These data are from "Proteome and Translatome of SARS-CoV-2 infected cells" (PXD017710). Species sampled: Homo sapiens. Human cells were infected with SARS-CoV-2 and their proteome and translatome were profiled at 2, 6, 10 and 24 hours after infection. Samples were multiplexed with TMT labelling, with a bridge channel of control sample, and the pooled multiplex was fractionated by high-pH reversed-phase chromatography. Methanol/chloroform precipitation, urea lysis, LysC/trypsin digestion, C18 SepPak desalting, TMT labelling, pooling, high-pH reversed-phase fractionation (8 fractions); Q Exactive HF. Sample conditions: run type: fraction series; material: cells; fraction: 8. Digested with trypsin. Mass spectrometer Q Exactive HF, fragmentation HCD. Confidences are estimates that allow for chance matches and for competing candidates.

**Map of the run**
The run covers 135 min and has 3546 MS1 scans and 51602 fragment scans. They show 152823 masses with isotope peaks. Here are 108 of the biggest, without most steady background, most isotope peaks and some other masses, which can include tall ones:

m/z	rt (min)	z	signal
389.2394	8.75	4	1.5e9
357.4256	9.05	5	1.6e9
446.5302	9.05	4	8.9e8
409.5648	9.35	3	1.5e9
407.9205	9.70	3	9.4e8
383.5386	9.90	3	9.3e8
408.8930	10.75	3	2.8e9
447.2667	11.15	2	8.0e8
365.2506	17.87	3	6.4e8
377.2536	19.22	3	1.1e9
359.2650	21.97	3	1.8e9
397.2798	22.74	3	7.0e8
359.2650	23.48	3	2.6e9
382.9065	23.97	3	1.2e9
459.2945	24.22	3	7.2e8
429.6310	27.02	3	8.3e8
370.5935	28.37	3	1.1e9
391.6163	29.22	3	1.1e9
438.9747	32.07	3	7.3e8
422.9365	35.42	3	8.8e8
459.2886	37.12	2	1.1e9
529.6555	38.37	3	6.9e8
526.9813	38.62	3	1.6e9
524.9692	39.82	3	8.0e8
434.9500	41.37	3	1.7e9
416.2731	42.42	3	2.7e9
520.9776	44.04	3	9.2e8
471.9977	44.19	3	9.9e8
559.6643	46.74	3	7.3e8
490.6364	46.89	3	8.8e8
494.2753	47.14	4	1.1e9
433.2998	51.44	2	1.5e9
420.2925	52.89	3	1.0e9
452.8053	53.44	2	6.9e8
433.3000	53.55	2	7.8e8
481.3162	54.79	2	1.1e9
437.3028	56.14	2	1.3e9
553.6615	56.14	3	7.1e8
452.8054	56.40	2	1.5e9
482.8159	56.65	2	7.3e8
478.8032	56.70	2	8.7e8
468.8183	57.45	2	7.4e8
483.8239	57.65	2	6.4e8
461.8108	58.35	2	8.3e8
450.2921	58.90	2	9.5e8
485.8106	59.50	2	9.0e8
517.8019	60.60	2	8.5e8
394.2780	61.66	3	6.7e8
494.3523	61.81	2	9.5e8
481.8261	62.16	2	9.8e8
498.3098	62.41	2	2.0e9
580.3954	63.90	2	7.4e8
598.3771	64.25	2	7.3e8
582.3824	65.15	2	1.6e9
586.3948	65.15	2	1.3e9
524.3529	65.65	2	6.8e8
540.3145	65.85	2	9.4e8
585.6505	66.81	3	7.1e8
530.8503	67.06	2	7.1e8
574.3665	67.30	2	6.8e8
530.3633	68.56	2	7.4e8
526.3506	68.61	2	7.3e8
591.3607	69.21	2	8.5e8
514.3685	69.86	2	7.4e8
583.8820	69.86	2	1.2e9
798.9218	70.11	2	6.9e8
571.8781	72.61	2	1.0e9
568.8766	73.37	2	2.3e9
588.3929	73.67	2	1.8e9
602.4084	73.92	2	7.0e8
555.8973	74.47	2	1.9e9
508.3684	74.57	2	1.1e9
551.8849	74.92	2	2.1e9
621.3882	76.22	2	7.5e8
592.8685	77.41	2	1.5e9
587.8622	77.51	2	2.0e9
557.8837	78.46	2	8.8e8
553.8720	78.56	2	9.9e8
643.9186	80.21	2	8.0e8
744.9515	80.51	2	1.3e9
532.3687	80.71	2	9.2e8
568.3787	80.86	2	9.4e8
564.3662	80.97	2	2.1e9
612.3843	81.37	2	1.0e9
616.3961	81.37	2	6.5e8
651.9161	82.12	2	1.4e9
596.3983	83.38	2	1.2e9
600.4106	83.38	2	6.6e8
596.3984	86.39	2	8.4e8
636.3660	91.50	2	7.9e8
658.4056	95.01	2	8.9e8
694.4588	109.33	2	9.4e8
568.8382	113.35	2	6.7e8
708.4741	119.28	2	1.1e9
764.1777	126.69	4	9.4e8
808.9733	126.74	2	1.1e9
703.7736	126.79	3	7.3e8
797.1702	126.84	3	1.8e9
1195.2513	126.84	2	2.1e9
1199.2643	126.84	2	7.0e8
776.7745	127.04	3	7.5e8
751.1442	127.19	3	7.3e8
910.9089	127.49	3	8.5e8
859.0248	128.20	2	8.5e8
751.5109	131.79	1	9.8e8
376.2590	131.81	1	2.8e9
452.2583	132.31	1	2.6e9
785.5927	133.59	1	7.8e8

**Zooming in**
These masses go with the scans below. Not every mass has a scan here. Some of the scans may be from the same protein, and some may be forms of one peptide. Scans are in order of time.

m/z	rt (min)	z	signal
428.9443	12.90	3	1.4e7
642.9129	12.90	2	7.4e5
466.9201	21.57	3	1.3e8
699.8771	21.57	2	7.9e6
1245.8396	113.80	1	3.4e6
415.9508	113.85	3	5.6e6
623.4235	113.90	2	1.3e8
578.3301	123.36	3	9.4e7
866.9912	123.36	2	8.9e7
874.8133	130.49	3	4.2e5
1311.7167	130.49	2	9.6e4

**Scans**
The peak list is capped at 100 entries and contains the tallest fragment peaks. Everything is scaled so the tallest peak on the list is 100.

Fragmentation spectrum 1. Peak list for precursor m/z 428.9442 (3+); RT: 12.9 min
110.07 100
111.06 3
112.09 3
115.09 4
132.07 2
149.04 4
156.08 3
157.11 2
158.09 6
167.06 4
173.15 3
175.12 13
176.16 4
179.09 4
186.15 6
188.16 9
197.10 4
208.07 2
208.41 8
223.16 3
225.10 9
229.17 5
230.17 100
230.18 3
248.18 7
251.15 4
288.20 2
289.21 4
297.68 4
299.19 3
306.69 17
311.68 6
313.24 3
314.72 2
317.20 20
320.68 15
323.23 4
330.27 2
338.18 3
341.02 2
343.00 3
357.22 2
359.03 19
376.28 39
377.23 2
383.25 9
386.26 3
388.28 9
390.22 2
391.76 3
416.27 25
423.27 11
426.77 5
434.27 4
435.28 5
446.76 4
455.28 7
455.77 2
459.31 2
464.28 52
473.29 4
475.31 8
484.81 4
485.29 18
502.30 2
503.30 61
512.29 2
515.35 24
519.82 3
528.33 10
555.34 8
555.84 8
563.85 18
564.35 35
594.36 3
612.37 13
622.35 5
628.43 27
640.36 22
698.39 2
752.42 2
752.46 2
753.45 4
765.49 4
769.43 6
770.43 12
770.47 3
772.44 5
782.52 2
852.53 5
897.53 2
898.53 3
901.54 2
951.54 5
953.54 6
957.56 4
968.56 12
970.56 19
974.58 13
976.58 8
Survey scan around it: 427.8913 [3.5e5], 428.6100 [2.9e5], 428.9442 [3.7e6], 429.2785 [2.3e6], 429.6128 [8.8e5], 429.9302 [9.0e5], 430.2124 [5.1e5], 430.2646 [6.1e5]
Fragment annotation: y1 +K(tmt) at 376.28, y3²⁺ +LR at 323.23, y4 +H at 782.52, y4²⁺ at 391.76, y5²⁺ +S at 435.28, y6²⁺ +V at 484.81, b1 +(tmt)-S at 317.20, b2 +V at 416.27, b3 +S at 503.30, b4 +H at 640.36, b4²⁺ at 320.68, b5 +L at 753.45, b5²⁺ at 377.23, b6²⁺ +R at 455.28, y2-NH3 at 515.35, y3-NH3 at 628.43, y3-NH3²⁺ at 314.72, y4-NH3 at 765.49, y4-NH3²⁺ at 383.25, y5-NH3 at 852.53, y5-NH3²⁺ at 426.77, b3-H2O at 485.29, b4-H2O at 622.35, b4-H2O²⁺ at 311.68, b6-NH3²⁺ at 446.76, a1 at 289.21, a2 at 388.28, a3 at 475.31, a4 at 612.37, precursor-NH3³⁺ at 423.27, SH-CO internal at 197.10, HL-CO internal at 223.16, SH internal at 225.10, HL internal at 251.15, SHL internal at 338.18, Imm-H at 110.07, Imm-R-NH3 at 112.09, cleaved tag at 230.17
Proposed sequence: (tmt)-SVSHLRK(tmt)
Match confidence: 0.99
Also possible: none found
From: Annexin A5 (ANXA5, P08758)

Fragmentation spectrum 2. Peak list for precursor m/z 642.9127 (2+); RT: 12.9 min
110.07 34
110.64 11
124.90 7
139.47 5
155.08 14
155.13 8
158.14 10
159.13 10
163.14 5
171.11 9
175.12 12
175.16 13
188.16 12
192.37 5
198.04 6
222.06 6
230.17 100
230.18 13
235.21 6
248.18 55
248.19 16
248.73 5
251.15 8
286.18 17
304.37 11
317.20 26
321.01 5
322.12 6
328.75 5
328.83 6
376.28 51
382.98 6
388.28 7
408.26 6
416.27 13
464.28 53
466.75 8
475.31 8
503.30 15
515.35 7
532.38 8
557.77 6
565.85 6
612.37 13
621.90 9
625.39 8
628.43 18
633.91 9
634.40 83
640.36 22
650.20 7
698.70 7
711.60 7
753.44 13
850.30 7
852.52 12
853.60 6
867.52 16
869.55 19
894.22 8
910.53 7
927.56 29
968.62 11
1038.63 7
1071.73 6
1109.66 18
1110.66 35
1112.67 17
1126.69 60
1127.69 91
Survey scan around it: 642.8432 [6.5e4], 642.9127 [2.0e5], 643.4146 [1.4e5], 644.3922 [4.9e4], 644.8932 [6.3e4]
The same neutral mass as scan 1, in a different charge state and at about the same time. Shared peaks include scan 1's b1, b2, b3, b4, b5 and y1.
Fragment annotation: y1 +K(tmt) at 376.28, y2 +R at 532.38, y5 +SHL at 869.55, y6 +V at 968.62, b1 +(tmt)-S at 317.20, b2 +V at 416.27, b3 +S at 503.30, b4 +H at 640.36, b5 +L at 753.44, y2-NH3 at 515.35, y3-NH3 at 628.43, y5-NH3 at 852.52, a2 at 388.28, a3 at 475.31, a4 at 612.37, precursor-H2O²⁺ at 633.91, precursor-NH3²⁺ at 634.40, Imm-H at 110.07, cleaved tag at 230.17
Proposed sequence: (tmt)-SVSHLRK(tmt)
Match confidence: 0.98
Also possible: none found
From: Annexin A5 (ANXA5, P08758)

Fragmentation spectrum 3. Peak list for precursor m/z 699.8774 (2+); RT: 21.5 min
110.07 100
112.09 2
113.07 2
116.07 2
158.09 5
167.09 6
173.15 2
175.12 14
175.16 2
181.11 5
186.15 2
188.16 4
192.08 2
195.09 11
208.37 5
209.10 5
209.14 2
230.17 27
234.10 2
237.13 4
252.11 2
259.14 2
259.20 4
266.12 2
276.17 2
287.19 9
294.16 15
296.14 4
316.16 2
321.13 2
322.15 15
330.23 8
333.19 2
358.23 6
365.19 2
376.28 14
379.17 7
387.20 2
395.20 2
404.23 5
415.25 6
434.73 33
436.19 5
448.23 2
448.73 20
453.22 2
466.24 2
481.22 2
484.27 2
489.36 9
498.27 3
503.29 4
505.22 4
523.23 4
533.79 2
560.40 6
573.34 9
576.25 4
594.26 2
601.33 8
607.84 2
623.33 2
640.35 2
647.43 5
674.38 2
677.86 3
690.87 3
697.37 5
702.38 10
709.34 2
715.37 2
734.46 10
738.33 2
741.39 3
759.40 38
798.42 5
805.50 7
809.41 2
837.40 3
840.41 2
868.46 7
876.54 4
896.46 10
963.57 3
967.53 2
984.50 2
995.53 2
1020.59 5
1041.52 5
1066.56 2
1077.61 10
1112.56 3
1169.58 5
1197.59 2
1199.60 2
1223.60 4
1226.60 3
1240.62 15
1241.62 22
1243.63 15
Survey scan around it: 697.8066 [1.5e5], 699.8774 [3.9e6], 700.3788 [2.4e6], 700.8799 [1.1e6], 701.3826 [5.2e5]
Fragment annotation: y1 +R at 175.12, y2 +T at 276.17, y3 +G at 333.19, y4 +A at 404.23, y5 +V at 503.29, y6 +H at 640.35, y7 +G at 697.37, y8 +T at 798.42, y9 +W at 984.50, y10 +G at 1041.52, y11 +A at 1112.56, b1 +(tmt)-G at 287.19, b2 +A at 358.23, b3 +G at 415.25, b4 +W at 601.33, b5 +T at 702.38, b6 +G at 759.40, b7 +H at 896.46, b7²⁺ at 448.73, b8 +V at 995.53, b8²⁺ at 498.27, b9 +A at 1066.56, b9²⁺ at 533.79, y1-NH3 at 158.09, y2-NH3 at 259.14, y3-NH3 at 316.16, y4-NH3 at 387.20, y6-NH3 at 623.33, b6-H2O at 741.39, a1 at 259.20, a2 at 330.23, a4 at 573.34, a5 at 674.38, a7 at 868.46, a8 at 967.53, precursor-H2O²⁺ at 690.87, GH-CO internal at 167.09, GH internal at 195.09, HV-CO internal at 209.14, HV internal at 237.13, GHV internal at 294.16, TGH internal at 296.14, GHVA internal at 365.19, TGHV internal at 395.20, Imm-H at 110.07, Imm-R-NH3 at 112.09, cleaved tag at 230.17
Proposed sequence: (tmt)-GAGWTGHVAGTR
Match confidence: 0.99
Also possible: none found
From: Nicotinate-nucleotide pyrophosphorylase [carboxylating] (QPRT, Q15274)

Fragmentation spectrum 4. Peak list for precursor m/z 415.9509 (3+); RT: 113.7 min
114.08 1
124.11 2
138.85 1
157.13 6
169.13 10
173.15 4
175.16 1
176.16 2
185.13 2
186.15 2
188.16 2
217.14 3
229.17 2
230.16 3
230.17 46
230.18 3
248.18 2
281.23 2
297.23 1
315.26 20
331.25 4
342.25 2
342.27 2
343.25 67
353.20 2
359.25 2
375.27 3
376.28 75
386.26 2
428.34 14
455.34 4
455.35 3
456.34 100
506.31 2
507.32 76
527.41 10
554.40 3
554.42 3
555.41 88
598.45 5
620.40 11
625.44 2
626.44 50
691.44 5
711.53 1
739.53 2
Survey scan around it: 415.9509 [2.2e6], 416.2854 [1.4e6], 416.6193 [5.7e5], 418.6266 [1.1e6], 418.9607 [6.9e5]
Fragment annotation: y1 +K(tmt) at 376.28, y2 +M at 507.32, y3 +L at 620.40, y4 +A at 691.44, b1 +(tmt)-L at 343.25, b2 +I at 456.34, b3 +V at 555.41, b4 +A at 626.44, b5 +L at 739.53, y1-NH3 at 359.25, a1 at 315.26, a2 at 428.34, a3 at 527.41, a4 at 598.45, a5 at 711.53, AL-CO internal at 157.13, AL internal at 185.13, cleaved tag at 230.17
Proposed sequence: (tmt)-LIVALMK(tmt)
Match confidence: 0.95
Also possible: none found
From: Annexin A5 (ANXA5, P08758) (or a close relative)

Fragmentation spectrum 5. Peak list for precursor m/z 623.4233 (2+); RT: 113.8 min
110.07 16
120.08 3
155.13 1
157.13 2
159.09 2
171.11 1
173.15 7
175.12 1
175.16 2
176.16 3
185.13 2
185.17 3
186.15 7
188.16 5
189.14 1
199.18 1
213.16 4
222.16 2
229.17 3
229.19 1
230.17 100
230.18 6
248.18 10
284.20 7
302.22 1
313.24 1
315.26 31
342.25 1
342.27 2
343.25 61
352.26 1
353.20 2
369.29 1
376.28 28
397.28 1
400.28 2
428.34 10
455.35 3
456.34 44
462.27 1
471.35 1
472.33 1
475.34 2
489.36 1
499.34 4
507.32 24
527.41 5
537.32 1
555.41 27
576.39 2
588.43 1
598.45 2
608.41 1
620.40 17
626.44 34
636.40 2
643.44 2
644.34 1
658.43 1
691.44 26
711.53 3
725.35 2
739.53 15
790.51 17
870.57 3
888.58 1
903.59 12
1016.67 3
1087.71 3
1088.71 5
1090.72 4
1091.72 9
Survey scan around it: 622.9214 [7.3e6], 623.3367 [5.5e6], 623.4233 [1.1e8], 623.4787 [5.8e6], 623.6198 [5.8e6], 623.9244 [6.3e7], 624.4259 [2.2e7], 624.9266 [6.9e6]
Same neutral mass as scan 4, in a different charge state and at about the same time. Shared peaks include that scan's b2, b3, b4, b5, y1, y2, y3 and y4.
Fragment annotation: y1 +K(tmt) at 376.28, y2 +M at 507.32, y3 +L at 620.40, y4 +A at 691.44, y5 +V at 790.51, y6 +I at 903.59, b1 +(tmt)-L at 343.25, b2 +I at 456.34, b3 +V at 555.41, b4 +A at 626.44, b5 +L at 739.53, b6 +M at 870.57, a1 at 315.26, a2 at 428.34, a3 at 527.41, a4 at 598.45, a5 at 711.53, AL-CO internal at 157.13, VA internal at 171.11, AL internal at 185.13, IV-CO internal at 185.17, IV internal at 213.16, IVA internal at 284.20, IVAL internal at 397.28, cleaved tag at 230.17
Proposed sequence: (tmt)-LIVALMK(tmt)
Match confidence: 0.95
Also possible: none found
From: Annexin A5 (ANXA5, P08758) (or a close relative)

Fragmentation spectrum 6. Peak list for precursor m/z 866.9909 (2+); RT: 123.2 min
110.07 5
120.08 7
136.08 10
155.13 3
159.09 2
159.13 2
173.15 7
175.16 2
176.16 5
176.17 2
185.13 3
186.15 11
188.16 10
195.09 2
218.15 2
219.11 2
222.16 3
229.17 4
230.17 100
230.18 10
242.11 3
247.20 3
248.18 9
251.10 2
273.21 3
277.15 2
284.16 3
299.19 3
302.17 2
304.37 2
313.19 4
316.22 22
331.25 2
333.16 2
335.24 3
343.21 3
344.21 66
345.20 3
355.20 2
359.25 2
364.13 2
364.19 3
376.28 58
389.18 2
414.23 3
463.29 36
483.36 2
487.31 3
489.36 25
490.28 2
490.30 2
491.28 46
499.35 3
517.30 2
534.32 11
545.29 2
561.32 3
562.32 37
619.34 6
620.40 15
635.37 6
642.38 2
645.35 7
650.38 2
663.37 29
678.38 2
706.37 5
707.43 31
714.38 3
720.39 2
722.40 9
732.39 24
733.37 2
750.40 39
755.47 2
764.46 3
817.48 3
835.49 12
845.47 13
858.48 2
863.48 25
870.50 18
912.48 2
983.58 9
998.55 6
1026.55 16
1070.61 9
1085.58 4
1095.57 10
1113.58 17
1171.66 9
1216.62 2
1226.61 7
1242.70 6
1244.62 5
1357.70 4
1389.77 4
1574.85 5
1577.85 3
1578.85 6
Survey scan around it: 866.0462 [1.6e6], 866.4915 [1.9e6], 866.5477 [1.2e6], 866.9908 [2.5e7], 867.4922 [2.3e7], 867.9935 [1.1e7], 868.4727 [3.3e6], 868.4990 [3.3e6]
Fragment annotation: y1 +K(tmt) at 376.28, y2 +I at 489.36, y3 +M at 620.40, y4 +S at 707.43, y5 +Y at 870.50, y6 +L at 983.58, y7 +S at 1070.61, y8 +T at 1171.66, y9 +A at 1242.70, y10 +F at 1389.77, b1 +(tmt)-N at 344.21, b2 +F at 491.28, b3 +A at 562.32, b4 +T at 663.37, b5 +S at 750.40, b6 +L at 863.48, b7 +Y at 1026.55, b8 +S at 1113.58, b9 +M at 1244.62, b10 +I at 1357.70, y1-NH3 at 359.25, b3-NH3 at 545.29, b4-H2O at 645.35, b5-H2O at 732.39, b5-NH3 at 733.37, b6-H2O at 845.47, b8-H2O at 1095.57, b9-H2O at 1226.61, a1 at 316.22, a2 at 463.29, a3 at 534.32, a4 at 635.37, a5 at 722.40, a6 at 835.49, a7 at 998.55, a8 at 1085.58, a9 at 1216.62, precursor-NH3²⁺ at 858.48, FA internal at 219.11, YS internal at 251.10, LY internal at 277.15, TSL-H2O internal at 284.16, TSL internal at 302.17, SLY internal at 364.19, Imm-F at 120.08, Imm-Y at 136.08, cleaved tag at 230.17
Proposed sequence: (tmt)-NFATSLYSMIK(tmt)
Match confidence: 0.99
Also possible: none found
From: Annexin A5 (ANXA5, P08758)

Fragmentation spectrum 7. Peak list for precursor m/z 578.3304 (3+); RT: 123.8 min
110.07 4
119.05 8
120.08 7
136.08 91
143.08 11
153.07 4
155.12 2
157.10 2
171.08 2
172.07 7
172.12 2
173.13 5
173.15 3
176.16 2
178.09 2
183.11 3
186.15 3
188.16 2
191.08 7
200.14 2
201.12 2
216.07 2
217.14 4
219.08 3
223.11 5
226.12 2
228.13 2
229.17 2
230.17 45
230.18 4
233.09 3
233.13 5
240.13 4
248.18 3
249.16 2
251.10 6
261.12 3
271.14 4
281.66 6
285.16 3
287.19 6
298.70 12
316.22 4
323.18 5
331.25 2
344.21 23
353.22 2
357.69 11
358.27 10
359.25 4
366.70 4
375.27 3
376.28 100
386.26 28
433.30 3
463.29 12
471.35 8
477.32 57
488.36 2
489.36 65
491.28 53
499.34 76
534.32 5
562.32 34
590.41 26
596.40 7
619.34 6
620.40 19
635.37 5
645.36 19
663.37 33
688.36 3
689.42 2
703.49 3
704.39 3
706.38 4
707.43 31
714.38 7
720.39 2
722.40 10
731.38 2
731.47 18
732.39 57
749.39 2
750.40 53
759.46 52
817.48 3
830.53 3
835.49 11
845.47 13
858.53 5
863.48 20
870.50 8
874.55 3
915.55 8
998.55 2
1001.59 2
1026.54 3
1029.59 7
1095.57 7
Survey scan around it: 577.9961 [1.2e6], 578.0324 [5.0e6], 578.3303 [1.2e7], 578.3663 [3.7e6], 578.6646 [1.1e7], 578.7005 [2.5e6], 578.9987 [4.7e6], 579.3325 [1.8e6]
The same neutral mass as scan 6, at another charge. Recurring here: scan 6's b5, b6, b7, y1, y2, y3, y4 and y5.
Fragment annotation: y1 +K(tmt) at 376.28, y2 +I at 489.36, y3 +M at 620.40, y4 +S at 707.43, y5 +Y at 870.50, b1 +(tmt)-N at 344.21, b2 +F at 491.28, b3 +A at 562.32, b4 +T at 663.37, b5 +S at 750.40, b6 +L at 863.48, b7 +Y at 1026.54, y1-H2O at 358.27, y1-NH3 at 359.25, y2-H2O at 471.35, y4-H2O at 689.42, b4-H2O at 645.36, b5-H2O at 732.39, b6-H2O at 845.47, b8-H2O at 1095.57, a1 at 316.22, a2 at 463.29, a3 at 534.32, a4 at 635.37, a5 at 722.40, a6 at 835.49, a7 at 998.55, SL-CO internal at 173.13, SL-H2O internal at 183.11, SM-CO internal at 191.08, SL internal at 201.12, SM internal at 219.08, YS-CO internal at 223.11, YS-H2O internal at 233.09, YS internal at 251.10, Imm-F at 120.08, Imm-Y at 136.08, cleaved tag at 230.17
Proposed sequence: (tmt)-NFATSLYSMIK(tmt)
Match confidence: 0.99
Also possible: none found
From: Annexin A5 (ANXA5, P08758)

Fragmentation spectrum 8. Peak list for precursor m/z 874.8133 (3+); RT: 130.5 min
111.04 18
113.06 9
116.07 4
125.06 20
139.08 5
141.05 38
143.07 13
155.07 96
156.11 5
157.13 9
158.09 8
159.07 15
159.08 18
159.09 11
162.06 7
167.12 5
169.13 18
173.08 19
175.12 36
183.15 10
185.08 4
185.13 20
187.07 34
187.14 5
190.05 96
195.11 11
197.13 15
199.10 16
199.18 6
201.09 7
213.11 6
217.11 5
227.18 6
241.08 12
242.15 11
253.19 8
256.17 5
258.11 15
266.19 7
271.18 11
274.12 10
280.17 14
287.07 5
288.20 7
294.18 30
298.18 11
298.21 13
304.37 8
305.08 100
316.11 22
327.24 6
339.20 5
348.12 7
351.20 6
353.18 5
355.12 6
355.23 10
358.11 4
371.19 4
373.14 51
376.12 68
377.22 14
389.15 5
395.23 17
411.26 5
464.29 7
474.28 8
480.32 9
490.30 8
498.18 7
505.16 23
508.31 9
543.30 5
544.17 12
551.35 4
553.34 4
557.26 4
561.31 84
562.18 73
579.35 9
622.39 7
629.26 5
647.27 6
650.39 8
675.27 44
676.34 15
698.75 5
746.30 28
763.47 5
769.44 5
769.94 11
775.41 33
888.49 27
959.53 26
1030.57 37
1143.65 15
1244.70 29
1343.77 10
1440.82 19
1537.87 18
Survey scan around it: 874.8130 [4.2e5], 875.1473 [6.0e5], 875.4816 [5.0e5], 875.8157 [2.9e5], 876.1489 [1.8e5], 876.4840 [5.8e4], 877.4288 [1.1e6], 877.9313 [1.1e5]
Fragment annotation: y1 +R at 175.12, y2 +L at 288.20, y3 +W at 474.28, y4 +S at 561.31, y5 +D at 676.34, y6 +V at 775.41, y7 +L at 888.49, y8 +A at 959.53, y9 +A at 1030.57, y10 +L at 1143.65, y11 +T at 1244.70, y12 +V at 1343.77, y13 +P at 1440.82, y14 +P at 1537.87, y14²⁺ at 769.44, b1 +(ac)-M(ox) at 190.05, b2 +D at 305.08, b3 +A at 376.12, b4 +E at 505.16, b5 +G at 562.18, b6 +L at 675.27, b7 +A at 746.30, y1-NH3 at 158.09, y2-NH3 at 271.18, y4-H2O at 543.30, b2-CH4SO at 241.08, b2-H2O at 287.07, b3-H2O at 358.11, b5-CH4SO at 498.18, b5-H2O at 544.17, a1 at 162.06, a3 at 348.12, a6 at 647.27, LA-CO internal at 157.13, DA-CO internal at 159.08, PP-CO internal at 167.12, PV-CO internal at 169.13, LA internal at 185.13, DA internal at 187.07, PP internal at 195.11, PV internal at 197.13, LL-CO internal at 199.18, AE internal at 201.09, LL internal at 227.18, GLA internal at 242.15, LAA internal at 256.17, AEG internal at 258.11, SW internal at 274.12, PVT-H2O internal at 280.17, PPV internal at 294.18, PVT internal at 298.18, LAL internal at 298.21, DAE internal at 316.11, GLAL internal at 355.23, AEGL internal at 371.19, DAEG internal at 373.14, DSW internal at 389.15, PPVT internal at 395.23, PVTL internal at 411.26, PPVTL internal at 508.31, PVTLAA internal at 553.34, PPVTLA internal at 579.35, Imm-W at 159.09
Proposed sequence: (ac)-M(ox)DAEGLALLLPPVTLAALVDSWLR
Match confidence: 0.99
Also possible: none found
From: Nicotinate-nucleotide pyrophosphorylase [carboxylating] (QPRT, Q15274)

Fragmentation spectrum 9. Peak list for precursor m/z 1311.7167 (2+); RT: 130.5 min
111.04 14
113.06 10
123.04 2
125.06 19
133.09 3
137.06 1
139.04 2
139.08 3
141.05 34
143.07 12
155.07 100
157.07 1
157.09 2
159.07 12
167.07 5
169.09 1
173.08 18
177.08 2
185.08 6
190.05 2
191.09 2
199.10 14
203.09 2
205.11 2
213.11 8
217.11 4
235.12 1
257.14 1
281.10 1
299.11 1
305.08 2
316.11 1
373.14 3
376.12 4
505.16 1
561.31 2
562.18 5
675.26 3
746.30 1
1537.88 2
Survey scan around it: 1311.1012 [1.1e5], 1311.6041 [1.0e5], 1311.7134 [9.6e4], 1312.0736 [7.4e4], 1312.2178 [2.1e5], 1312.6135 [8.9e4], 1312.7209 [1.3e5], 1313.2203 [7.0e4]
Same neutral mass as scan 8, in a different charge state and at about the same time. The peaks in common include scan 8's b2, b3, b4, b5, b6, b7, y4 and y14.
Fragment annotation: y4 at 561.31, y14 at 1537.88, b1 +(ac)-M(ox) at 190.05, b2 +D at 305.08, b3 +A at 376.12, b4 +E at 505.16, b5 +G at 562.18, b6 +L at 675.26, b7 +A at 746.30
Proposed sequence: (ac)-M(ox)DAEGLALLLPPVTLAALVDSWLR
Match confidence: 0.90
Also possible: none found
From: Nicotinate-nucleotide pyrophosphorylase [carboxylating] (QPRT, Q15274)

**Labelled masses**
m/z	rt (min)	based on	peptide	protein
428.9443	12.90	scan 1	(tmt)-SVSHLRK(tmt)	ANXA5
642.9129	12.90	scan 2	(tmt)-SVSHLRK(tmt)	ANXA5
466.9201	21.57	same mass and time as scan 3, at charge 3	(tmt)-GAGWTGHVAGTR	QPRT
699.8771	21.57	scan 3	(tmt)-GAGWTGHVAGTR	QPRT
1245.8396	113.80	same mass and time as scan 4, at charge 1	(tmt)-LIVALMK(tmt)	ANXA5 (or a close relative)
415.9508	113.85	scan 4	(tmt)-LIVALMK(tmt)	ANXA5 (or a close relative)
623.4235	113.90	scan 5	(tmt)-LIVALMK(tmt)	ANXA5 (or a close relative)
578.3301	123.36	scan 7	(tmt)-NFATSLYSMIK(tmt)	ANXA5
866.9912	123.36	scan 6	(tmt)-NFATSLYSMIK(tmt)	ANXA5
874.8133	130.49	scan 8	(ac)-M(ox)DAEGLALLLPPVTLAALVDSWLR	QPRT
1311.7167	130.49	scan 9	(ac)-M(ox)DAEGLALLLPPVTLAALVDSWLR	QPRT

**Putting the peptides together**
- Scans 1, 2, 4, 5, 6 and 7: 3 peptides of Annexin A5 (ANXA5, P08758). These scans cover residues 80-86, 202-208 and 291-301 of its 320 residues. 1 of the peptides could also come from a close relative.
- Scans 3, 8 and 9: 2 peptides of Nicotinate-nucleotide pyrophosphorylase [carboxylating] (QPRT, Q15274). These scans cover residues 1-24 and 127-138 of its 297 residues.